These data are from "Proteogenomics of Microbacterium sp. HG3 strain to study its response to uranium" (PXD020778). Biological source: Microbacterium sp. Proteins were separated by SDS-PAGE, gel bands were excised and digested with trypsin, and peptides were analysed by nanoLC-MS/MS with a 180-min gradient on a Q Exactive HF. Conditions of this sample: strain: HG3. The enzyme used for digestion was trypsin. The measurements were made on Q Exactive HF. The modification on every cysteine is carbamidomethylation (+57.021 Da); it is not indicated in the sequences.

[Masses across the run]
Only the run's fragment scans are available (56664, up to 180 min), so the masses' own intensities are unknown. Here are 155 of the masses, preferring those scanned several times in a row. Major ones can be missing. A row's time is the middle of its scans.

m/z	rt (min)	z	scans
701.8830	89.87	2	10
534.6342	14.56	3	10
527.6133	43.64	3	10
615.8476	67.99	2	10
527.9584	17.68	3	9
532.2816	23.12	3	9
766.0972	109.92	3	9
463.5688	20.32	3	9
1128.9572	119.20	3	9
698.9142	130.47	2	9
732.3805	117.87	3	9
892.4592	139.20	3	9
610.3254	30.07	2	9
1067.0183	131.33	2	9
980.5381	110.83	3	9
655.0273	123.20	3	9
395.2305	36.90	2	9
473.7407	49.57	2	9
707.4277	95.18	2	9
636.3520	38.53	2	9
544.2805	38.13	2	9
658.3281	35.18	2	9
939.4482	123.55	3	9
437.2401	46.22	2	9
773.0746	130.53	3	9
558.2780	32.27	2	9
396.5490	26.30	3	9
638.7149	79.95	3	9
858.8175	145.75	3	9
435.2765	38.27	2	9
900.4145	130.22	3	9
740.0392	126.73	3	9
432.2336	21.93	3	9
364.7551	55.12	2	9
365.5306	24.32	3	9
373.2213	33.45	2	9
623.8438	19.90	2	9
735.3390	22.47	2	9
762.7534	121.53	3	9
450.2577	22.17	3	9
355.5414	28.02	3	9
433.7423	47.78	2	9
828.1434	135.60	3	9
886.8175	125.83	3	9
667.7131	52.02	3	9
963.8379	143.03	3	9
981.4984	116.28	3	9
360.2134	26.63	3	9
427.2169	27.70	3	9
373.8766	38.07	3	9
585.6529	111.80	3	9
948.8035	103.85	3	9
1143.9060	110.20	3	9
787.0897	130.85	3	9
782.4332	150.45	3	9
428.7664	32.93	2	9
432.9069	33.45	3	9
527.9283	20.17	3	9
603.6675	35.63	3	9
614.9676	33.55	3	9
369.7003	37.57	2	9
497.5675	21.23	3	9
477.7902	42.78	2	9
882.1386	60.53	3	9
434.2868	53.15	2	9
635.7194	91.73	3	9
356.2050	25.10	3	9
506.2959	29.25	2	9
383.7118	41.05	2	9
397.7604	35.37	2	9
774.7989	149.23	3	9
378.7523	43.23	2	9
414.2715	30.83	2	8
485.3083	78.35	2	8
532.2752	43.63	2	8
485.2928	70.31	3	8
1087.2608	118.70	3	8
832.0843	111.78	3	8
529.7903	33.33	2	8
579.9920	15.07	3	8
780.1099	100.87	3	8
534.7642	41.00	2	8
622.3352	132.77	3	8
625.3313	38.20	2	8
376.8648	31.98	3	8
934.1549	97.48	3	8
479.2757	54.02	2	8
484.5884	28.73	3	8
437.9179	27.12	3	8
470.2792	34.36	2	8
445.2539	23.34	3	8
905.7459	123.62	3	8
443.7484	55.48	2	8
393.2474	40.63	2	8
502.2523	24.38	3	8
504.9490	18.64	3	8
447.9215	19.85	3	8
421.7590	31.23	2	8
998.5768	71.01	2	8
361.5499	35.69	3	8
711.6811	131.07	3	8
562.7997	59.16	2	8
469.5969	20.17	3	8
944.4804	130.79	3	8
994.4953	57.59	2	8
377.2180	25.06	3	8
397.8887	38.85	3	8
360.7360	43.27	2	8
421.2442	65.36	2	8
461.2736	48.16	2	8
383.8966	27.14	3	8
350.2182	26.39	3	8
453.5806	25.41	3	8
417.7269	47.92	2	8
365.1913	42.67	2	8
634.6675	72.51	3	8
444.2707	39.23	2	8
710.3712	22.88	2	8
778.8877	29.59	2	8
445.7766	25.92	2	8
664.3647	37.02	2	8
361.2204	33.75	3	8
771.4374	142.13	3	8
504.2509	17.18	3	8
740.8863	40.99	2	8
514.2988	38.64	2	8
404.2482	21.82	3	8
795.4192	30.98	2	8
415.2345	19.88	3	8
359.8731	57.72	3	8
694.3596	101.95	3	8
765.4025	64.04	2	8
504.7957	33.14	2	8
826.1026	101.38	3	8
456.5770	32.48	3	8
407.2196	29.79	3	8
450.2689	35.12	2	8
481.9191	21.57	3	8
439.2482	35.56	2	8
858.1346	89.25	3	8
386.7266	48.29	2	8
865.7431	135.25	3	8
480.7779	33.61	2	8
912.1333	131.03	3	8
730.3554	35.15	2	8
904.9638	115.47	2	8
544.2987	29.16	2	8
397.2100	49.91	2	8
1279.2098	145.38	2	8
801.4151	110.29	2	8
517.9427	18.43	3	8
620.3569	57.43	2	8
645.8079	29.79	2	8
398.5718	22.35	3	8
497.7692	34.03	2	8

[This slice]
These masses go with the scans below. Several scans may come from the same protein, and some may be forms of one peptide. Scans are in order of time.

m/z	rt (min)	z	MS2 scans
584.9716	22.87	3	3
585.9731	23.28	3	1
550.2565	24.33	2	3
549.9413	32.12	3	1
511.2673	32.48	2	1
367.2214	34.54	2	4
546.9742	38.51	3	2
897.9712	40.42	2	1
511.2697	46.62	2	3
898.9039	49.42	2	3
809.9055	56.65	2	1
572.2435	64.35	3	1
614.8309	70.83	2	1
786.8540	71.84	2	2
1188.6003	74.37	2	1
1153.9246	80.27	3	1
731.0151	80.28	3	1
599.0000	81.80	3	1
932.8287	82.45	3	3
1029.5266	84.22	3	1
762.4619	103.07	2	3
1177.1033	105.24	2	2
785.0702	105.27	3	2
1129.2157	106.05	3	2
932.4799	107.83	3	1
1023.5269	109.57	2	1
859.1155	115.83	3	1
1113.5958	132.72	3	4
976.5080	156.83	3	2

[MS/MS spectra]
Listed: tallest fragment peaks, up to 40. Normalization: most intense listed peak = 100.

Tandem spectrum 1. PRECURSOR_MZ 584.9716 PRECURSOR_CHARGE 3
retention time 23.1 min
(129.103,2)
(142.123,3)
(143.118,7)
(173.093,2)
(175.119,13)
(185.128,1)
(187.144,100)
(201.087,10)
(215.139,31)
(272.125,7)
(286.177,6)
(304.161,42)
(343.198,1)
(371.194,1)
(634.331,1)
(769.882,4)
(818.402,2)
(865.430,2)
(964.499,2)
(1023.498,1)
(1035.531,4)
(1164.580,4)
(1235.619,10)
Best hit: TLAEAVQGASIHRDER
Certainty: 90%
Could also be: none close
Ion assignments:
(129.103,2) [?]
(142.123,3) [?]
(143.118,7) [?]
(173.093,2) [int(AE-CO)]
(175.119,13) [y1]
(185.128,1) [int(LA)]
(187.144,100) [a2]
(201.087,10) [int(AE)]
(215.139,31) [b2]
(272.125,7) [int(AEA)]
(286.177,6) [b3]
(304.161,42) [y2]
(343.198,1) [?]
(371.194,1) [int(AEAV)]
(634.331,1) [y11^2]
(769.882,4) [y14^2]
(818.402,2) [?]
(865.430,2) [?]
(964.499,2) [?]
(1023.498,1) [y9-NH3]
(1035.531,4) [?]
(1164.580,4) [?]
(1235.619,10) [?]

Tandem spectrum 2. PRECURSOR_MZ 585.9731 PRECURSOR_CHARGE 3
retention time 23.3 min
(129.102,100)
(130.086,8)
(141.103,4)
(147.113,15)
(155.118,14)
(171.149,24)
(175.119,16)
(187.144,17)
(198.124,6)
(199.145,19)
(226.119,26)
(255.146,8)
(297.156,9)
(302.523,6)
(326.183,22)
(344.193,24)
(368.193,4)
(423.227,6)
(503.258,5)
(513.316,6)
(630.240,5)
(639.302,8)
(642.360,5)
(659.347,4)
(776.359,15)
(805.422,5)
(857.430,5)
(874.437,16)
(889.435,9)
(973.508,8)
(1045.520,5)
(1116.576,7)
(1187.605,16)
Best hit: GSKAPQAAGVIHTDFEK
Certainty: 99%
Could also be: none close
From: Ribosome-binding ATPase YchF (ychF, A0AAD3X3V4, Microbacterium maritypicum)
Ion assignments:
(129.102,100) [y1-H2O]
(130.086,8) [y1-NH3]
(141.103,4) [?]
(147.113,15) [y1]
(155.118,14) [?]
(171.149,24) [?]
(175.119,16) [?]
(187.144,17) [?]
(198.124,6) [?]
(199.145,19) [?]
(226.119,26) [?]
(255.146,8) [b3-H2O]
(297.156,9) [int(APQ)]
(302.523,6) [?]
(326.183,22) [b4-H2O]
(344.193,24) [b4]
(368.193,4) [int(APQA)]
(423.227,6) [y3]
(503.258,5) [?]
(513.316,6) [?]
(630.240,5) [?]
(639.302,8) [y5]
(642.360,5) [?]
(659.347,4) [?]
(776.359,15) [y6]
(805.422,5) [?]
(857.430,5) [?]
(874.437,16) [?]
(889.435,9) [y7]
(973.508,8) [?]
(1045.520,5) [y9]
(1116.576,7) [y10]
(1187.605,16) [y11]
Apparently also in the isolation window: VVVNTGVGEAAR, charge 2, m/z 586.33; its peaks: 175.119 is y1 | 199.145 is b2 | 503.258 is y5 | 659.347 is y7 | 874.437 is y9 | 973.508 is y10

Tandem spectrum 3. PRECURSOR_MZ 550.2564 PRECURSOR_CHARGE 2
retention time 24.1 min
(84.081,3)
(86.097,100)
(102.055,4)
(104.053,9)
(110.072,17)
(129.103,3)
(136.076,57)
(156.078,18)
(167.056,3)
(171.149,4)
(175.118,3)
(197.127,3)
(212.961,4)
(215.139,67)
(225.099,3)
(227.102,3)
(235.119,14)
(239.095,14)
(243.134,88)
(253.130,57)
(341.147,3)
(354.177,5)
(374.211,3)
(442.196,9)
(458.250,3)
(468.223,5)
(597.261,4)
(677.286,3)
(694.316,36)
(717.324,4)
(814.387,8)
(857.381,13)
Best hit: IEYPENTPH
Certainty: 99%
Could also be: none close
Ion assignments:
(84.081,3) [?]
(86.097,100) [imm(L/I)]
(102.055,4) [imm(E)]
(104.053,9) [?]
(110.072,17) [imm(H)]
(129.103,3) [?]
(136.076,57) [imm(Y)]
(156.078,18) [y1]
(167.056,3) [?]
(171.149,4) [?]
(175.118,3) [?]
(197.127,3) [?]
(212.961,4) [?]
(215.139,67) [a2]
(225.099,3) [?]
(227.102,3) [int(PE)]
(235.119,14) [y2-H2O]
(239.095,14) [?]
(243.134,88) [b2]
(253.130,57) [y2]
(341.147,3) [int(PEN)]
(354.177,5) [y3]
(374.211,3) [?]
(442.196,9) [int(PENT)]
(458.250,3) [?]
(468.223,5) [y4]
(597.261,4) [y5]
(677.286,3) [y6-NH3]
(694.316,36) [y6]
(717.324,4) [?]
(814.387,8) [?]
(857.381,13) [y7]

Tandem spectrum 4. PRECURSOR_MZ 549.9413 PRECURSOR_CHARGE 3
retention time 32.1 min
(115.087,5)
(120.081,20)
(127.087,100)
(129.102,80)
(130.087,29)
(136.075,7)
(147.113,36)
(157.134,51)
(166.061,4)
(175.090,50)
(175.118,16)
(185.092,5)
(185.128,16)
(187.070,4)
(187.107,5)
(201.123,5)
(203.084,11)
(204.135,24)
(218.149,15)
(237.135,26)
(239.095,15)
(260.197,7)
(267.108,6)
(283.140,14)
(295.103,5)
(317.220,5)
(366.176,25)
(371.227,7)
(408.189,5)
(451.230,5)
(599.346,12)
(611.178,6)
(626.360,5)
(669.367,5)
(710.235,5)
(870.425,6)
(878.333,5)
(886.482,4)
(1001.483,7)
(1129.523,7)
Best hit: AMQTGRPCFPGQIGK
Certainty: 90%
Could also be: none close
From: UvrABC system protein C (uvrC, A0A4Y4B2Y4, Microbacterium maritypicum)
Ion assignments:
(115.087,5) [?]
(120.081,20) [imm(F)]
(127.087,100) [?]
(129.102,80) [y1-H2O]
(130.087,29) [y1-NH3]
(136.075,7) [?]
(147.113,36) [y1]
(157.134,51) [?]
(166.061,4) [?]
(175.090,50) [a2]
(175.118,16) [?]
(185.092,5) [?]
(185.128,16) [?]
(187.070,4) [?]
(187.107,5) [y2-NH3]
(201.123,5) [?]
(203.084,11) [b2]
(204.135,24) [y2]
(218.149,15) [?]
(237.135,26) [?]
(239.095,15) [?]
(260.197,7) [?]
(267.108,6) [?]
(283.140,14) [int(PGQ)]
(295.103,5) [?]
(317.220,5) [y3]
(366.176,25) [?]
(371.227,7) [?]
(408.189,5) [?]
(451.230,5) [?]
(599.346,12) [y6]
(611.178,6) [?]
(626.360,5) [?]
(669.367,5) [?]
(710.235,5) [?]
(870.425,6) [?]
(878.333,5) [?]
(886.482,4) [?]
(1001.483,7) [?]
(1129.523,7) [?]

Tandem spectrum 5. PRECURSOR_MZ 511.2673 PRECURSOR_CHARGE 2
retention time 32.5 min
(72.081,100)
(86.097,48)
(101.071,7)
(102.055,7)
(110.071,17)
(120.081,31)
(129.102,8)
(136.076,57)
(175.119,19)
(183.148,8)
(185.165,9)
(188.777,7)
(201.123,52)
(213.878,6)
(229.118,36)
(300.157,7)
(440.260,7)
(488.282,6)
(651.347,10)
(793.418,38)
Best hit: VEAAYELAR
Certainty: 98%
Could also be: none close
Ion assignments:
(72.081,100) [imm(V)]
(86.097,48) [imm(L/I)]
(101.071,7) [?]
(102.055,7) [imm(E)]
(110.071,17) [?]
(120.081,31) [?]
(129.102,8) [?]
(136.076,57) [imm(Y)]
(175.119,19) [y1]
(183.148,8) [?]
(185.165,9) [?]
(188.777,7) [?]
(201.123,52) [a2]
(213.878,6) [?]
(229.118,36) [b2]
(300.157,7) [b3]
(440.260,7) [?]
(488.282,6) [y4]
(651.347,10) [y5]
(793.418,38) [y7]

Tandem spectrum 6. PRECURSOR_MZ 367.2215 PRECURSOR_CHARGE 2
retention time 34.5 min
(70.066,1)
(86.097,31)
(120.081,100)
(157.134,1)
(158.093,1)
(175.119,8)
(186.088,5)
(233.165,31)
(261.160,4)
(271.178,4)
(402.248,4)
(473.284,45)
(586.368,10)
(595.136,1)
Best hit: FIAGAVR
Certainty: 50%
Could also be: FAIGAVR (confidence 20%)
Ion assignments (best match):
(70.066,1) [?]
(86.097,31) [imm(L/I)]
(120.081,100) [imm(F)]
(157.134,1) [?]
(158.093,1) [y1-NH3]
(175.119,8) [y1]
(186.088,5) [?]
(233.165,31) [a2]
(261.160,4) [b2]
(271.178,4) [?]
(402.248,4) [y4]
(473.284,45) [y5]
(586.368,10) [y6]
(595.136,1) [?]

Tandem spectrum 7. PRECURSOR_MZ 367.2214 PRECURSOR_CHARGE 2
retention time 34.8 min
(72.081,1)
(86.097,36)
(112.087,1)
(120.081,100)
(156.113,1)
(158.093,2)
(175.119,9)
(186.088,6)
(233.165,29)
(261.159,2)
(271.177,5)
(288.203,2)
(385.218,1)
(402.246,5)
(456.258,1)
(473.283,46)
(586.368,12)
Best hit: FIAGAVR
Certainty: 65%
Could also be: none close
Ion assignments:
(72.081,1) [imm(V)]
(86.097,36) [imm(L/I)]
(112.087,1) [imm(R-NH3)]
(120.081,100) [imm(F)]
(156.113,1) [?]
(158.093,2) [y1-NH3]
(175.119,9) [y1]
(186.088,6) [?]
(233.165,29) [a2]
(261.159,2) [b2]
(271.177,5) [?]
(288.203,2) [?]
(385.218,1) [y4-NH3]
(402.246,5) [y4]
(456.258,1) [y5-NH3]
(473.283,46) [y5]
(586.368,12) [y6]

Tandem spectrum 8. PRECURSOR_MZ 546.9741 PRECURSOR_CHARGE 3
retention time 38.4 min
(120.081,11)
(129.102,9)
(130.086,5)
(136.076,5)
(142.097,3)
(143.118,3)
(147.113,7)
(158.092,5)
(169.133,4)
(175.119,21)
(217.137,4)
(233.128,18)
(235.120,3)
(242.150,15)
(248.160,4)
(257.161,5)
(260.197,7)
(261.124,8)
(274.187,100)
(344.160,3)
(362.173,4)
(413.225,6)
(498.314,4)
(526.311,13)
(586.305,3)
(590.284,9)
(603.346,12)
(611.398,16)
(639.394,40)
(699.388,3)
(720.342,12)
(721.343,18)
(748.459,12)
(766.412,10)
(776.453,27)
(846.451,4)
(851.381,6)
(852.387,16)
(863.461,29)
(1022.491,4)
Best hit: RANAILHPYTLDVR
Certainty: 99%
Could also be: none close
Ion assignments:
(120.081,11) [?]
(129.102,9) [?]
(130.086,5) [?]
(136.076,5) [imm(Y)]
(142.097,3) [?]
(143.118,3) [?]
(147.113,7) [?]
(158.092,5) [y1-NH3]
(169.133,4) [?]
(175.119,21) [y1]
(217.137,4) [?]
(233.128,18) [int(PY-CO)]
(235.120,3) [int(HP)]
(242.150,15) [?]
(248.160,4) [?]
(257.161,5) [y2-NH3]
(260.197,7) [?]
(261.124,8) [int(PY)]
(274.187,100) [y2]
(344.160,3) [int(PYT-H2O)]
(362.173,4) [int(PYT)]
(413.225,6) [b4]
(498.314,4) [a5]
(526.311,13) [b5]
(586.305,3) [?]
(590.284,9) [int(PYTLD)]
(603.346,12) [y5]
(611.398,16) [a6]
(639.394,40) [b6]
(699.388,3) [?]
(720.342,12) [?]
(721.343,18) [?]
(748.459,12) [a7]
(766.412,10) [y6]
(776.453,27) [b7]
(846.451,4) [?]
(851.381,6) [?]
(852.387,16) [?]
(863.461,29) [y7]
(1022.491,4) [?]

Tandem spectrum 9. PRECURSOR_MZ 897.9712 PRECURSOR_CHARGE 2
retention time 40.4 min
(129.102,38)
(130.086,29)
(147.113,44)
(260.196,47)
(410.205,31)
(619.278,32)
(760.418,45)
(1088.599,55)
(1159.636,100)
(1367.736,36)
Best hit: QAIDHAASQLGAGESVIK
Certainty: 90%
Could also be: none close
Ion assignments:
(129.102,38) [y1-H2O]
(130.086,29) [y1-NH3]
(147.113,44) [y1]
(260.196,47) [y2]
(410.205,31) [b4-H2O]
(619.278,32) [b6-NH3]
(760.418,45) [y8]
(1088.599,55) [y11]
(1159.636,100) [y12]
(1367.736,36) [y14]

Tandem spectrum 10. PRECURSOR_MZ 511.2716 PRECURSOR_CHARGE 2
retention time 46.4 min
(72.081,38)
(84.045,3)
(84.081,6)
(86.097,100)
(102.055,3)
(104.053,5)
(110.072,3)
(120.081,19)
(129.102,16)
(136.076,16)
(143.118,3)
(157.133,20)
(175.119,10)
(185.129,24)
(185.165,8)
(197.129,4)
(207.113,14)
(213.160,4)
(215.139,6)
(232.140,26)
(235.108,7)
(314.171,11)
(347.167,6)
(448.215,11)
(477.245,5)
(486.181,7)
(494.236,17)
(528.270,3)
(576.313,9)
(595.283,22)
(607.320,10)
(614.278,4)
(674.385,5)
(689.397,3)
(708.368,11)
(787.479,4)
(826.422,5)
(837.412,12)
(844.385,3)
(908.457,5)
Best hit: LAEIFGSER
Certainty: 99%
Could also be: none close
From: Ribosome-binding ATPase YchF (ychF, A0AAD3X3V4, Microbacterium maritypicum)
Ion assignments:
(72.081,38) [?]
(84.045,3) [imm(E-H2O)]
(84.081,6) [?]
(86.097,100) [imm(L/I)]
(102.055,3) [imm(E)]
(104.053,5) [?]
(110.072,3) [?]
(120.081,19) [imm(F)]
(129.102,16) [?]
(136.076,16) [?]
(143.118,3) [?]
(157.133,20) [a2]
(175.119,10) [y1]
(185.129,24) [b2]
(185.165,8) [?]
(197.129,4) [?]
(207.113,14) [?]
(213.160,4) [?]
(215.139,6) [?]
(232.140,26) [?]
(235.108,7) [?]
(314.171,11) [b3]
(347.167,6) [?]
(448.215,11) [y4]
(477.245,5) [?]
(486.181,7) [?]
(494.236,17) [?]
(528.270,3) [?]
(576.313,9) [?]
(595.283,22) [y5]
(607.320,10) [?]
(614.278,4) [?]
(674.385,5) [?]
(689.397,3) [?]
(708.368,11) [y6]
(787.479,4) [?]
(826.422,5) [?]
(837.412,12) [y7]
(844.385,3) [?]
(908.457,5) [y8]

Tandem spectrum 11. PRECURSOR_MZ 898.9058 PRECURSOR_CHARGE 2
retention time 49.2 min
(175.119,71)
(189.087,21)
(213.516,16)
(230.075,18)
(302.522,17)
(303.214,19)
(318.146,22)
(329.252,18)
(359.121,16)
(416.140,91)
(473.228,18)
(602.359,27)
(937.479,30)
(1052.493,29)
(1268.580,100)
Best hit: [+42.0106]-SNDGLSEDYGDLGEKR
Certainty: 90%
Could also be: none close
Ion assignments:
(175.119,71) [y1]
(189.087,21) [?]
(213.516,16) [?]
(230.075,18) [int(ND)]
(302.522,17) [?]
(303.214,19) [y2]
(318.146,22) [?]
(329.252,18) [?]
(359.121,16) [b3]
(416.140,91) [b4]
(473.228,18) [?]
(602.359,27) [y5]
(937.479,30) [y8]
(1052.493,29) [y9]
(1268.580,100) [y11]

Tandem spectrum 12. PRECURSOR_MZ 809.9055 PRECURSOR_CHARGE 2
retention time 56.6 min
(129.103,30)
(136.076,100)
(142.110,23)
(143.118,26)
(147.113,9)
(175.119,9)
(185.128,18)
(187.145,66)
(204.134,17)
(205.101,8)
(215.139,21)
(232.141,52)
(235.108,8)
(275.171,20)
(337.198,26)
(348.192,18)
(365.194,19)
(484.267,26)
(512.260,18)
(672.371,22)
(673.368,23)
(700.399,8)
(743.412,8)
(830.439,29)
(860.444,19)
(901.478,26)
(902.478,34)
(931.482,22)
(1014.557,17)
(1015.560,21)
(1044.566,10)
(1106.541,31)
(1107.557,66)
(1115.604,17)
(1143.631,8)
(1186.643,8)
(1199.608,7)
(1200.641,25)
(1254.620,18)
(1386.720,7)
Best hit: MTAEAALAALKDDGNK
Certainty: 90%
Could also be: none close
Ion assignments:
(129.103,30) [y1-H2O]
(136.076,100) [?]
(142.110,23) [?]
(143.118,26) [?]
(147.113,9) [y1]
(175.119,9) [?]
(185.128,18) [?]
(187.145,66) [?]
(204.134,17) [?]
(205.101,8) [a2]
(215.139,21) [?]
(232.141,52) [?]
(235.108,8) [?]
(275.171,20) [?]
(337.198,26) [?]
(348.192,18) [?]
(365.194,19) [?]
(484.267,26) [?]
(512.260,18) [?]
(672.371,22) [?]
(673.368,23) [?]
(700.399,8) [?]
(743.412,8) [?]
(830.439,29) [?]
(860.444,19) [y8]
(901.478,26) [?]
(902.478,34) [?]
(931.482,22) [y9]
(1014.557,17) [?]
(1015.560,21) [?]
(1044.566,10) [y10]
(1106.541,31) [?]
(1107.557,66) [?]
(1115.604,17) [y11]
(1143.631,8) [?]
(1186.643,8) [y12]
(1199.608,7) [?]
(1200.641,25) [?]
(1254.620,18) [?]
(1386.720,7) [y14]

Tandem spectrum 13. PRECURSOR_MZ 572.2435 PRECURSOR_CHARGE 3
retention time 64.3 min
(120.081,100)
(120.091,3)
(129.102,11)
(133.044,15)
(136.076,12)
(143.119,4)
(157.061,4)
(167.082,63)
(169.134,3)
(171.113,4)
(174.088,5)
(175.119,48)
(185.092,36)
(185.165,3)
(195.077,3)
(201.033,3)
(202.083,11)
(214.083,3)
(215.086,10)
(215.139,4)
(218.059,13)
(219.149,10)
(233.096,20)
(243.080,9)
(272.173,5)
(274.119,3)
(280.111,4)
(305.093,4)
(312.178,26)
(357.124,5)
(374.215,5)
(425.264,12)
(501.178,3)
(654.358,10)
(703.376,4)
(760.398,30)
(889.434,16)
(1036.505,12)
Best hit: EMNSGCFEGMFIHR
Certainty: 99%
Could also be: none close
From: Glycosyltransferase (F6W70_05860, A0AAD3ZZV8, Microbacterium maritypicum)
Ion assignments:
(120.081,100) [imm(F)]
(120.091,3) [?]
(129.102,11) [?]
(133.044,15) [imm(C(cam))]
(136.076,12) [?]
(143.119,4) [?]
(157.061,4) [?]
(167.082,63) [?]
(169.134,3) [?]
(171.113,4) [?]
(174.088,5) [int(NS-CO)]
(175.119,48) [y1]
(185.092,36) [?]
(185.165,3) [?]
(195.077,3) [?]
(201.033,3) [?]
(202.083,11) [int(NS)]
(214.083,3) [?]
(215.086,10) [?]
(215.139,4) [?]
(218.059,13) [int(GC)]
(219.149,10) [?]
(233.096,20) [a2]
(243.080,9) [b2-H2O]
(272.173,5) [?]
(274.119,3) [?]
(280.111,4) [?]
(305.093,4) [int(SGC)]
(312.178,26) [y2]
(357.124,5) [b3-H2O]
(374.215,5) [?]
(425.264,12) [y3]
(501.178,3) [b5-H2O]
(654.358,10) [?]
(703.376,4) [y5]
(760.398,30) [y6]
(889.434,16) [y7]
(1036.505,12) [y8]

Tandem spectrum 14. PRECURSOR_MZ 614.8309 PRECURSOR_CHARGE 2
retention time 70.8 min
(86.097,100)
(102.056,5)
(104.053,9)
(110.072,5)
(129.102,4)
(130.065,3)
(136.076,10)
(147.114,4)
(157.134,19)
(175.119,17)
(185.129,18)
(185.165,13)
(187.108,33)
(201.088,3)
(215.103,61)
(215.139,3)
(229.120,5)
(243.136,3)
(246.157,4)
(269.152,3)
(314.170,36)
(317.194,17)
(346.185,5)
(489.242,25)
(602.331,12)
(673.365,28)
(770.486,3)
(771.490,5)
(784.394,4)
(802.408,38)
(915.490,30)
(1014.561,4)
Best hit: DVVIEALGDAAR
Certainty: 99%
Could also be: none close
From: Sigma-70 family RNA polymerase sigma factor (F6W70_14105, A0AAD3X1H5, Microbacterium maritypicum)
Ion assignments:
(86.097,100) [imm(L/I)]
(102.056,5) [imm(E)]
(104.053,9) [?]
(110.072,5) [?]
(129.102,4) [?]
(130.065,3) [?]
(136.076,10) [?]
(147.114,4) [?]
(157.134,19) [int(AL-CO)]
(175.119,17) [y1]
(185.129,18) [int(AL)]
(185.165,13) [?]
(187.108,33) [a2]
(201.088,3) [int(EA)]
(215.103,61) [b2]
(215.139,3) [int(IE-CO)]
(229.120,5) [?]
(243.136,3) [int(IE)]
(246.157,4) [y2]
(269.152,3) [?]
(314.170,36) [b3]
(317.194,17) [y3]
(346.185,5) [?]
(489.242,25) [y5]
(602.331,12) [y6]
(673.365,28) [y7]
(770.486,3) [?]
(771.490,5) [?]
(784.394,4) [y8-H2O]
(802.408,38) [y8]
(915.490,30) [y9]
(1014.561,4) [y10]

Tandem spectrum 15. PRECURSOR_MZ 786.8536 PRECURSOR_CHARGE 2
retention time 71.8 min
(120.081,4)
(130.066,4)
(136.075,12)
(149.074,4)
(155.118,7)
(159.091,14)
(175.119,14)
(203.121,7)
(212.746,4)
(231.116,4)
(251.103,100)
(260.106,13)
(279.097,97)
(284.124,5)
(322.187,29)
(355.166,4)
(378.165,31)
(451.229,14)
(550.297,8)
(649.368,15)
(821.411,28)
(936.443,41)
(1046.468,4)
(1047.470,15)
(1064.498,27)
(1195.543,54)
Best hit: DYVMQDGDVVEFR
Certainty: 99%
Could also be: none close
From: Ribosome-binding ATPase YchF (ychF, A0AAD3X3V4, Microbacterium maritypicum)
Ion assignments:
(120.081,4) [imm(F)]
(130.066,4) [?]
(136.075,12) [imm(Y)]
(149.074,4) [?]
(155.118,7) [?]
(159.091,14) [?]
(175.119,14) [y1]
(203.121,7) [int(VM-CO)]
(212.746,4) [?]
(231.116,4) [int(VM)]
(251.103,100) [a2]
(260.106,13) [int(MQ)]
(279.097,97) [b2]
(284.124,5) [?]
(322.187,29) [y2]
(355.166,4) [?]
(378.165,31) [b3]
(451.229,14) [y3]
(550.297,8) [y4]
(649.368,15) [y5]
(821.411,28) [y7]
(936.443,41) [y8]
(1046.468,4) [?]
(1047.470,15) [y9-NH3]
(1064.498,27) [y9]
(1195.543,54) [y10]

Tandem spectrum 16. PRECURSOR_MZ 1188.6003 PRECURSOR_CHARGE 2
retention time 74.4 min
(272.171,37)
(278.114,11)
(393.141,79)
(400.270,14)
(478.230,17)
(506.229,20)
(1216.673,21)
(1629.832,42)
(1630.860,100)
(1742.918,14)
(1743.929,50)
Best hit: YNDIQIGDEIETTELIEKPR
Certainty: 90%
Could also be: none close
Ion assignments:
(272.171,37) [y2]
(278.114,11) [b2]
(393.141,79) [b3]
(400.270,14) [y3]
(478.230,17) [a4]
(506.229,20) [b4]
(1216.673,21) [?]
(1629.832,42) [y14]
(1630.860,100) [?]
(1742.918,14) [y15]
(1743.929,50) [?]

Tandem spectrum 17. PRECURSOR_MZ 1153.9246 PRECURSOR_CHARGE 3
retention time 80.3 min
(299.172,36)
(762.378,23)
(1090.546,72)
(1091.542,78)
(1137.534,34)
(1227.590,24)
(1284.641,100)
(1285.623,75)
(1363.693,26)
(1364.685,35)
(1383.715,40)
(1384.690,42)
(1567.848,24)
Best hit: VAGALAAEHMADLIGGEGQVAIVGHSQINSTGVER isolated at M+2
Certainty: 85%
Could also be: none close
Ion assignments:
(299.172,36) [b4]
(762.378,23) [y7]
(1090.546,72) [y10]
(1091.542,78) [y10 iso1]
(1137.534,34) [b12]
(1227.590,24) [y11]
(1284.641,100) [y12]
(1285.623,75) [?]
(1363.693,26) [b14]
(1364.685,35) [b14 iso1]
(1383.715,40) [y13]
(1384.690,42) [?]
(1567.848,24) [y15]

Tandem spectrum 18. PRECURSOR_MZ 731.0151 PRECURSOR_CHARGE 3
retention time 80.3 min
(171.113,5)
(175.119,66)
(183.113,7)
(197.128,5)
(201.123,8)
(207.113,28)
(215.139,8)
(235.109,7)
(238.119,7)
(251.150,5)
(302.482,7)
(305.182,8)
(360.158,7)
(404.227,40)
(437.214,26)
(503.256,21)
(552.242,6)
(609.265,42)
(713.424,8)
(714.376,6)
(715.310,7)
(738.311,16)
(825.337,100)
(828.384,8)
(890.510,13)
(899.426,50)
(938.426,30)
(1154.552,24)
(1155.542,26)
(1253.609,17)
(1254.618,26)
Best hit: SFIDDHLAPTGVISEGDFDR
Certainty: 99%
Could also be: none close
From: TIGR00730 family Rossman fold protein (PWF71_09855, A0AAJ5V9K5, Microbacterium maritypicum)
Ion assignments:
(171.113,5) [?]
(175.119,66) [y1]
(183.113,7) [int(IS-H2O)]
(197.128,5) [?]
(201.123,8) [int(IS)]
(207.113,28) [a2]
(215.139,8) [?]
(235.109,7) [b2]
(238.119,7) [?]
(251.150,5) [int(HL)]
(302.482,7) [?]
(305.182,8) [?]
(360.158,7) [?]
(404.227,40) [?]
(437.214,26) [y3]
(503.256,21) [?]
(552.242,6) [y4]
(609.265,42) [y5]
(713.424,8) [?]
(714.376,6) [?]
(715.310,7) [b6]
(738.311,16) [y6]
(825.337,100) [y7]
(828.384,8) [b7]
(890.510,13) [?]
(899.426,50) [b8]
(938.426,30) [y8]
(1154.552,24) [b11]
(1155.542,26) [?]
(1253.609,17) [b12]
(1254.618,26) [?]

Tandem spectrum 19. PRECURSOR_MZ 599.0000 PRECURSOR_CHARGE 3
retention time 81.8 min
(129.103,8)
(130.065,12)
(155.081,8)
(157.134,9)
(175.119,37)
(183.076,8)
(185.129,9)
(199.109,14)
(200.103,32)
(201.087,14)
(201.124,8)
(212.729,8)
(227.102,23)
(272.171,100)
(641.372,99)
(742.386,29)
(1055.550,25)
Best hit: RNDIGSVLAEVPGLGAAR
Certainty: 60%
Could also be: none close
From: UvrABC system protein C (uvrC, A0A4Y4B2Y4, Microbacterium maritypicum), if the peptide is right
Ion assignments:
(129.103,8) [?]
(130.065,12) [?]
(155.081,8) [int(PG)]
(157.134,9) [int(LA-CO)]
(175.119,37) [y1]
(183.076,8) [int(AE-H2O)]
(185.129,9) [int(LA)]
(199.109,14) [?]
(200.103,32) [int(GAA)]
(201.087,14) [int(AE)]
(201.124,8) [?]
(212.729,8) [?]
(227.102,23) [?]
(272.171,100) [?]
(641.372,99) [y7]
(742.386,29) [b7]
(1055.550,25) [b10]

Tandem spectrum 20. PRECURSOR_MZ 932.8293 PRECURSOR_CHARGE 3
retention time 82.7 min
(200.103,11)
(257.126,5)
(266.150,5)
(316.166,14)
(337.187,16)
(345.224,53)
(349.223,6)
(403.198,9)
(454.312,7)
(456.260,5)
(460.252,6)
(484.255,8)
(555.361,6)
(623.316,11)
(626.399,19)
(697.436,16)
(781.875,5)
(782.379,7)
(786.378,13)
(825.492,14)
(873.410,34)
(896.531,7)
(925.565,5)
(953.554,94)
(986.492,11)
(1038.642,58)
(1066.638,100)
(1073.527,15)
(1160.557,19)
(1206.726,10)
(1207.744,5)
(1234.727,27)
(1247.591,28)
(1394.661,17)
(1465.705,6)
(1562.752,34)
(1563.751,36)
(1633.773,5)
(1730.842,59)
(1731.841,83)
Best hit: RVVVTAAQAGIPAPAFSSSLSYYDGIR
Certainty: 99%
Could also be: none close
Ion assignments:
(200.103,11) [int(AQ)]
(257.126,5) [int(QAG)]
(266.150,5) [int(PAP)]
(316.166,14) [int(PAF)]
(337.187,16) [int(PAPA)]
(345.224,53) [y3]
(349.223,6) [b7^2]
(403.198,9) [int(PAFS)]
(454.312,7) [b4]
(456.260,5) [?]
(460.252,6) [y4]
(484.255,8) [int(PAPAF)]
(555.361,6) [b5]
(623.316,11) [y5]
(626.399,19) [b6]
(697.436,16) [b7]
(781.875,5) [y14^2]
(782.379,7) [y14^2 iso1]
(786.378,13) [y6]
(825.492,14) [b8]
(873.410,34) [y7]
(896.531,7) [b9]
(925.565,5) [?]
(953.554,94) [b10]
(986.492,11) [y8]
(1038.642,58) [a11]
(1066.638,100) [b11]
(1073.527,15) [y9]
(1160.557,19) [y10]
(1206.726,10) [a13]
(1207.744,5) [?]
(1234.727,27) [b13]
(1247.591,28) [y11]
(1394.661,17) [y12]
(1465.705,6) [y13]
(1562.752,34) [y14]
(1563.751,36) [y14 iso1]
(1633.773,5) [y15]
(1730.842,59) [y16]
(1731.841,83) [y16 iso1]

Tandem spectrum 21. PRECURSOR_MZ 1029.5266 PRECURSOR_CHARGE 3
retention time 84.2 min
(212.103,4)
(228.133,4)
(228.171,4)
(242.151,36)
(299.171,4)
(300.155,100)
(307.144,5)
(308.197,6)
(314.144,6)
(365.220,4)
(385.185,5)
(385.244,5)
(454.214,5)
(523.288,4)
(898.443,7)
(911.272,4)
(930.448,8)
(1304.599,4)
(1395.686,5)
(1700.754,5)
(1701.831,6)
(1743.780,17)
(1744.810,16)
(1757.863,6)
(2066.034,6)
Best hit: LQINAGAANPAPPIGPALGQHGVN[+0.9840]IMEFCK
Certainty: 15%
Could also be: LQINAGAANPAPPIGPALGQHGVNIMEFCK isolated at M+1 (confidence 15%); LQINAGAAN[+0.9840]PAPPIGPALGQHGVNIMEFCK (confidence 10%); LQIN[+0.9840]AGAANPAPPIGPALGQHGVNIMEFCK (confidence 10%)
From: 50S ribosomal protein L11 (rplK, A0ACD4B4N3, Microbacterium maritypicum), if the peptide is right
Ion assignments (best match):
(212.103,4) [?]
(228.133,4) [?]
(228.171,4) [?]
(242.151,36) [b2]
(299.171,4) [int(INA)]
(300.155,100) [?]
(307.144,5) [y2]
(308.197,6) [int(PPI)]
(314.144,6) [int(NAGA)]
(365.220,4) [int(PPIG)]
(385.185,5) [?]
(385.244,5) [?]
(454.214,5) [y3]
(523.288,4) [b5-NH3]
(898.443,7) [?]
(911.272,4) [?]
(930.448,8) [?]
(1304.599,4) [?]
(1395.686,5) [?]
(1700.754,5) [?]
(1701.831,6) [y15]
(1743.780,17) [?]
(1744.810,16) [?]
(1757.863,6) [?]
(2066.034,6) [y19]

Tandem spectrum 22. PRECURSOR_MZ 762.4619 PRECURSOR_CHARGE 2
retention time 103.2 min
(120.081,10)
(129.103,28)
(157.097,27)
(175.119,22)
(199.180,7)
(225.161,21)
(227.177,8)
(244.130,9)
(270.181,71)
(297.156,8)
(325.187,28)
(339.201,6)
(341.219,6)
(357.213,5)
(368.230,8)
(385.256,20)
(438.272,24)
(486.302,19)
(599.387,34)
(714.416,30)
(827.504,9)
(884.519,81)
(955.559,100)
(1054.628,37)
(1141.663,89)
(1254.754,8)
Best hit: GVLLSVAGIDLTPIR
Certainty: 99%
Could also be: none close
From: Ribosome-binding ATPase YchF (ychF, A0AAD3X3V4, Microbacterium maritypicum)
Ion assignments:
(120.081,10) [?]
(129.103,28) [a2]
(157.097,27) [b2]
(175.119,22) [y1]
(199.180,7) [int(LL-CO)]
(225.161,21) [?]
(227.177,8) [int(LL)]
(244.130,9) [?]
(270.181,71) [b3]
(297.156,8) [?]
(325.187,28) [?]
(339.201,6) [?]
(341.219,6) [int(VAGI)]
(357.213,5) [?]
(368.230,8) [y3-NH3]
(385.256,20) [y3]
(438.272,24) [?]
(486.302,19) [y4]
(599.387,34) [y5]
(714.416,30) [y6]
(827.504,9) [y7]
(884.519,81) [y8]
(955.559,100) [y9]
(1054.628,37) [y10]
(1141.663,89) [y11]
(1254.754,8) [y12]

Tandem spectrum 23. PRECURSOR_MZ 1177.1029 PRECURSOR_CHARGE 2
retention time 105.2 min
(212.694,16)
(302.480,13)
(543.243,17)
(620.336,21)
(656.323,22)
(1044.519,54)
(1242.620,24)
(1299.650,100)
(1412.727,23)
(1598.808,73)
Best hit: AVEDAGLVWIGPTPESIDALGDK
Certainty: 90%
Could also be: none close
Ion assignments:
(212.694,16) [?]
(302.480,13) [?]
(543.243,17) [b6]
(620.336,21) [?]
(656.323,22) [b7]
(1044.519,54) [y10]
(1242.620,24) [y12]
(1299.650,100) [y13]
(1412.727,23) [y14]
(1598.808,73) [y15]

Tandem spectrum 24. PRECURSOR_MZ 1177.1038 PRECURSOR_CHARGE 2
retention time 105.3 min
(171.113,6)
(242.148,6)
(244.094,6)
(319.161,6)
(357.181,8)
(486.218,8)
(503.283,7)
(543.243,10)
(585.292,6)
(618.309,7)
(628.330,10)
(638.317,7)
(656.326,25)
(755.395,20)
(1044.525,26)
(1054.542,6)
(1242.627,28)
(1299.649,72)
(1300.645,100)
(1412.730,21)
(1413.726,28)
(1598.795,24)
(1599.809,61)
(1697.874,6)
The same precursor as scan 23 and at about the same time. The peaks in common include that scan's b6, b7, y10, y12, y13, y14 and y15.
Best hit: AVEDAGLVWIGPTPESIDALGDK
Certainty: 99%
Could also be: none close
Ion assignments:
(171.113,6) [b2]
(242.148,6) [int(AGL)]
(244.094,6) [int(DAG)]
(319.161,6) [y3]
(357.181,8) [?]
(486.218,8) [b5]
(503.283,7) [y5]
(543.243,10) [b6]
(585.292,6) [?]
(618.309,7) [y6]
(628.330,10) [a7]
(638.317,7) [b7-H2O]
(656.326,25) [b7]
(755.395,20) [b8]
(1044.525,26) [y10]
(1054.542,6) [?]
(1242.627,28) [y12]
(1299.649,72) [y13]
(1300.645,100) [y13 iso1]
(1412.730,21) [y14]
(1413.726,28) [y14 iso1]
(1598.795,24) [y15]
(1599.809,61) [?]
(1697.874,6) [y16]

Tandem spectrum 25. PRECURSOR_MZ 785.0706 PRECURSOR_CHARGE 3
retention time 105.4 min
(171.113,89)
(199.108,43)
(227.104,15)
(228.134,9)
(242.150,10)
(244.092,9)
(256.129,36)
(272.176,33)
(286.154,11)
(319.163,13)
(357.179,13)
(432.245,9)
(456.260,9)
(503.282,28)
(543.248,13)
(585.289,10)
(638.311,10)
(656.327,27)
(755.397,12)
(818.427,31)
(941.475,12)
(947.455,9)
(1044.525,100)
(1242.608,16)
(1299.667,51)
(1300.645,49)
The same neutral mass as scan 23, at another charge and at about the same time. The peaks in common include that scan's b6, b7, y10 and y12.
Best hit: AVEDAGLVWIGPTPESIDALGDK
Certainty: 99%
Could also be: none close
Ion assignments:
(171.113,89) [b2]
(199.108,43) [int(PT)]
(227.104,15) [int(PE)]
(228.134,9) [?]
(242.150,10) [int(AGL)]
(244.092,9) [int(DAG)]
(256.129,36) [int(GPT)]
(272.176,33) [?]
(286.154,11) [int(VW)]
(319.163,13) [y3]
(357.179,13) [int(DAGL)]
(432.245,9) [y4]
(456.260,9) [int(GLVW)]
(503.282,28) [y5]
(543.248,13) [b6]
(585.289,10) [?]
(638.311,10) [b7-H2O]
(656.327,27) [b7]
(755.397,12) [b8]
(818.427,31) [y8]
(941.475,12) [b9]
(947.455,9) [?]
(1044.525,100) [y10]
(1242.608,16) [y12]
(1299.667,51) [?]
(1300.645,49) [?]

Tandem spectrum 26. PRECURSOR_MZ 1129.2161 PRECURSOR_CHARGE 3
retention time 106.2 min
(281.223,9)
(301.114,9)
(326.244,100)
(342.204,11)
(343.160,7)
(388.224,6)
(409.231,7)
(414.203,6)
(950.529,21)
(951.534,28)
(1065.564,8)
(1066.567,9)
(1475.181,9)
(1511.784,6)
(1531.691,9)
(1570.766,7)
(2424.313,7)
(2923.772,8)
Best hit: IVIIDNASEDDTTDVVDSFRDDIGTEIVYR
Certainty: 60%
Could also be: none close
Ion assignments:
(281.223,9) [?]
(301.114,9) [int(DNA)]
(326.244,100) [b3]
(342.204,11) [int(IID)]
(343.160,7) [int(IDN)]
(388.224,6) [?]
(409.231,7) [?]
(414.203,6) [?]
(950.529,21) [y8]
(951.534,28) [?]
(1065.564,8) [y9]
(1066.567,9) [y9 iso1]
(1475.181,9) [b27^2]
(1511.784,6) [?]
(1531.691,9) [?]
(1570.766,7) [y13]
(2424.313,7) [?]
(2923.772,8) [?]

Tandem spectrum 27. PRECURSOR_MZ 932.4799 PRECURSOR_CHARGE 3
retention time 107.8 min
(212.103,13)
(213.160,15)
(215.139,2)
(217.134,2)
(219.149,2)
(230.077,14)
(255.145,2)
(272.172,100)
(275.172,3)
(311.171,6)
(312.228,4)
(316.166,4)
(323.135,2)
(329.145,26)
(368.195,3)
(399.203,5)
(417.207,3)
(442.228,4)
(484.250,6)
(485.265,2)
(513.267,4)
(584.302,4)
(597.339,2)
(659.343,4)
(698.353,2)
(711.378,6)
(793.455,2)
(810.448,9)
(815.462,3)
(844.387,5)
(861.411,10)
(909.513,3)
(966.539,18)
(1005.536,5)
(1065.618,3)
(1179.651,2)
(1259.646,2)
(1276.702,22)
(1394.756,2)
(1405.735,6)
Best hit: NDVLAANYPFATIEPNVGVVNLPDPR
Certainty: 99%
Could also be: none close
From: Ribosome-binding ATPase YchF (ychF, A0AAD3X3V4, Microbacterium maritypicum)
Ion assignments:
(212.103,13) [int(PN)]
(213.160,15) [int(VL)]
(215.139,2) [int(TI)]
(217.134,2) [?]
(219.149,2) [?]
(230.077,14) [b2]
(255.145,2) [y2-NH3]
(272.172,100) [y2]
(275.172,3) [?]
(311.171,6) [int(PNV)]
(312.228,4) [?]
(316.166,4) [int(PFA)]
(323.135,2) [?]
(329.145,26) [b3]
(368.195,3) [int(PNVG)]
(399.203,5) [?]
(417.207,3) [?]
(442.228,4) [b4]
(484.250,6) [y4]
(485.265,2) [?]
(513.267,4) [b5]
(584.302,4) [b6]
(597.339,2) [y5]
(659.343,4) [int(PFATIE)]
(698.353,2) [b7]
(711.378,6) [y6]
(793.455,2) [?]
(810.448,9) [y7]
(815.462,3) [?]
(844.387,5) [b8-NH3]
(861.411,10) [b8]
(909.513,3) [y8]
(966.539,18) [y9]
(1005.536,5) [?]
(1065.618,3) [y10]
(1179.651,2) [y11]
(1259.646,2) [?]
(1276.702,22) [y12]
(1394.756,2) [?]
(1405.735,6) [y13]

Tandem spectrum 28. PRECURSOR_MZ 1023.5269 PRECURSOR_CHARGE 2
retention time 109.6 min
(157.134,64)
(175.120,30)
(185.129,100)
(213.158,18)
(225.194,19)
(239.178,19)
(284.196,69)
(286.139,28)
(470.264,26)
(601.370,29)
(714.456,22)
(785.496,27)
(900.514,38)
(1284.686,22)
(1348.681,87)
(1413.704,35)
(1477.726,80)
Best hit: ALVADVESM[+15.9949]DVDALAEIIR
Certainty: 99%
Could also be: none close
Ion assignments:
(157.134,64) [a2]
(175.120,30) [y1]
(185.129,100) [b2]
(213.158,18) [?]
(225.194,19) [?]
(239.178,19) [?]
(284.196,69) [b3]
(286.139,28) [int(VAD)]
(470.264,26) [b5]
(601.370,29) [y5]
(714.456,22) [y6]
(785.496,27) [y7]
(900.514,38) [y8]
(1284.686,22) [y12-CH4SO]
(1348.681,87) [y12]
(1413.704,35) [?]
(1477.726,80) [y13]

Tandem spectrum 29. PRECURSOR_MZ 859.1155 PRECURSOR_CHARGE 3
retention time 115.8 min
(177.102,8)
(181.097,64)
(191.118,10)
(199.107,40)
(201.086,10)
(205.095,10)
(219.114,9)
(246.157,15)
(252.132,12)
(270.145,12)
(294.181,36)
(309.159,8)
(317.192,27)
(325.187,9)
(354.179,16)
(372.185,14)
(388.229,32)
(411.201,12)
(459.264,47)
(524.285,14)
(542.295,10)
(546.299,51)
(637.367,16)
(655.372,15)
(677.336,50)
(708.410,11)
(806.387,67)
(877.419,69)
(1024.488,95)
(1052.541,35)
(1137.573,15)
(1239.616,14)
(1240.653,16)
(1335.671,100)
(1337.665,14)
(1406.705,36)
Best hit: TAAGAGLLAADGTVAPTIFAEMSAAAAR
Certainty: 99%
Could also be: none close
From: Aminotransferase (MLI01_17240, A0A4Y4B7R7, Microbacterium maritypicum)
Ion assignments:
(177.102,8) [?]
(181.097,64) [int(PT-H2O)]
(191.118,10) [int(FA-CO)]
(199.107,40) [int(PT)]
(201.086,10) [int(AE)]
(205.095,10) [?]
(219.114,9) [int(FA)]
(246.157,15) [y2]
(252.132,12) [int(APT-H2O)]
(270.145,12) [int(APT)]
(294.181,36) [?]
(309.159,8) [?]
(317.192,27) [y3]
(325.187,9) [?]
(354.179,16) [b5-H2O]
(372.185,14) [b5]
(388.229,32) [y4]
(411.201,12) [b6-H2O]
(459.264,47) [y5]
(524.285,14) [b7-H2O]
(542.295,10) [b7]
(546.299,51) [y6]
(637.367,16) [b8-H2O]
(655.372,15) [b8]
(677.336,50) [y7]
(708.410,11) [b9-H2O]
(806.387,67) [y8]
(877.419,69) [y9]
(1024.488,95) [y10]
(1052.541,35) [b13-H2O]
(1137.573,15) [y11]
(1239.616,14) [?]
(1240.653,16) [b15]
(1335.671,100) [y13]
(1337.665,14) [?]
(1406.705,36) [y14]

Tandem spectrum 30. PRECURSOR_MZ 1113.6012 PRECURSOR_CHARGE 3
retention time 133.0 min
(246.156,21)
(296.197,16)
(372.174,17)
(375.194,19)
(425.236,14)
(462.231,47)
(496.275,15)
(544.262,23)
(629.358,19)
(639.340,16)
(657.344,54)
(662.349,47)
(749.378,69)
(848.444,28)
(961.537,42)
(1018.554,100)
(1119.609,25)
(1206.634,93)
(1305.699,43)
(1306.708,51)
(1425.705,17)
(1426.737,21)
Best hit: TALEELPNATVGAGTPVVEALVSTGLVSSLSEAR
Certainty: 90%
Could also be: none close
Ion assignments:
(246.156,21) [y2]
(296.197,16) [int(PVV)]
(372.174,17) [int(LEE)]
(375.194,19) [y3]
(425.236,14) [int(PVVE)]
(462.231,47) [y4]
(496.275,15) [int(PVVEA)]
(544.262,23) [b5]
(629.358,19) [?]
(639.340,16) [b6-H2O]
(657.344,54) [b6]
(662.349,47) [y6]
(749.378,69) [y7]
(848.444,28) [y8]
(961.537,42) [y9]
(1018.554,100) [y10]
(1119.609,25) [y11]
(1206.634,93) [y12]
(1305.699,43) [y13]
(1306.708,51) [y13 iso1]
(1425.705,17) [b15]
(1426.737,21) [?]

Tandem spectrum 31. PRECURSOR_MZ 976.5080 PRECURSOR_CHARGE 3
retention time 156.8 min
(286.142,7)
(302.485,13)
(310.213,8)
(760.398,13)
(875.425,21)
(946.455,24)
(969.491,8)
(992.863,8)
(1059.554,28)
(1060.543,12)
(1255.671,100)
Best hit: VADLEAIEQIADAYGIPVLADAAESLGGR
Certainty: 90%
Could also be: none close
Ion assignments:
(286.142,7) [b3]
(302.485,13) [?]
(310.213,8) [int(IPV)]
(760.398,13) [y8]
(875.425,21) [y9]
(946.455,24) [y10]
(969.491,8) [b9]
(992.863,8) [?]
(1059.554,28) [y11]
(1060.543,12) [?]
(1255.671,100) [y13]

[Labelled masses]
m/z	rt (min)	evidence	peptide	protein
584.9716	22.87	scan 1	TLAEAVQGASIHRDER	-
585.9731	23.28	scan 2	GSKAPQAAGVIHTDFEK	ychF
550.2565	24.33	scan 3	IEYPENTPH	-
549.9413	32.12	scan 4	AMQTGRPCFPGQIGK	uvrC
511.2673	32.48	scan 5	VEAAYELAR	-
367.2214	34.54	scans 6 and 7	FIAGAVR (uncertain)	-
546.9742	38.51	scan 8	RANAILHPYTLDVR	-
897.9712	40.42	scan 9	QAIDHAASQLGAGESVIK	-
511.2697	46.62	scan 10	LAEIFGSER	ychF
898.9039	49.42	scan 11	[+42.0106]-SNDGLSEDYGDLGEKR	-
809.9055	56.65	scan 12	MTAEAALAALKDDGNK	-
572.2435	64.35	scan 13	EMNSGCFEGMFIHR	Glycosyltransferase (A0AAD3ZZV8)
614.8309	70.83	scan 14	DVVIEALGDAAR	Sigma-70 family RNA polymerase sigma factor (A0AAD3X1H5)
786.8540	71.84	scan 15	DYVMQDGDVVEFR	ychF
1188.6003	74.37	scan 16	YNDIQIGDEIETTELIEKPR	-
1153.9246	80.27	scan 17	VAGALAAEHMADLIGGEGQVAIVGHSQINSTGVER isolated at M+2	-
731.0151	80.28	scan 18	SFIDDHLAPTGVISEGDFDR	TIGR00730 family Rossman fold protein (A0AAJ5V9K5)
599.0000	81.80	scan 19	RNDIGSVLAEVPGLGAAR (uncertain)	uvrC, if the peptide is right
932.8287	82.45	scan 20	RVVVTAAQAGIPAPAFSSSLSYYDGIR	-
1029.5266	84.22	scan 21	LQINAGAANPAPPIGPALGQHGVN[+0.9840]IMEFCK (only a guess)	rplK, if the peptide is right
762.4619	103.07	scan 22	GVLLSVAGIDLTPIR	ychF
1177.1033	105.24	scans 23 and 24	AVEDAGLVWIGPTPESIDALGDK	-
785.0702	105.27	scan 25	AVEDAGLVWIGPTPESIDALGDK	-
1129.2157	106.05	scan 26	IVIIDNASEDDTTDVVDSFRDDIGTEIVYR (uncertain)	-
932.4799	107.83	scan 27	NDVLAANYPFATIEPNVGVVNLPDPR	ychF
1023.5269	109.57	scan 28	ALVADVESM[+15.9949]DVDALAEIIR	-
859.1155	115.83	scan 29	TAAGAGLLAADGTVAPTIFAEMSAAAAR	Aminotransferase (A0A4Y4B7R7)
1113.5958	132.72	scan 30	TALEELPNATVGAGTPVVEALVSTGLVSSLSEAR	-
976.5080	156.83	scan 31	VADLEAIEQIADAYGIPVLADAAESLGGR	-

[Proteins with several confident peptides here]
- Scans 2, 10, 15, 22 and 27: 5 peptides of Ribosome-binding ATPase YchF (ychF, A0AAD3X3V4, Microbacterium maritypicum). These scans cover residues 25-50, 54-62, 174-188, 292-308 and 342-354 of its 357 residues.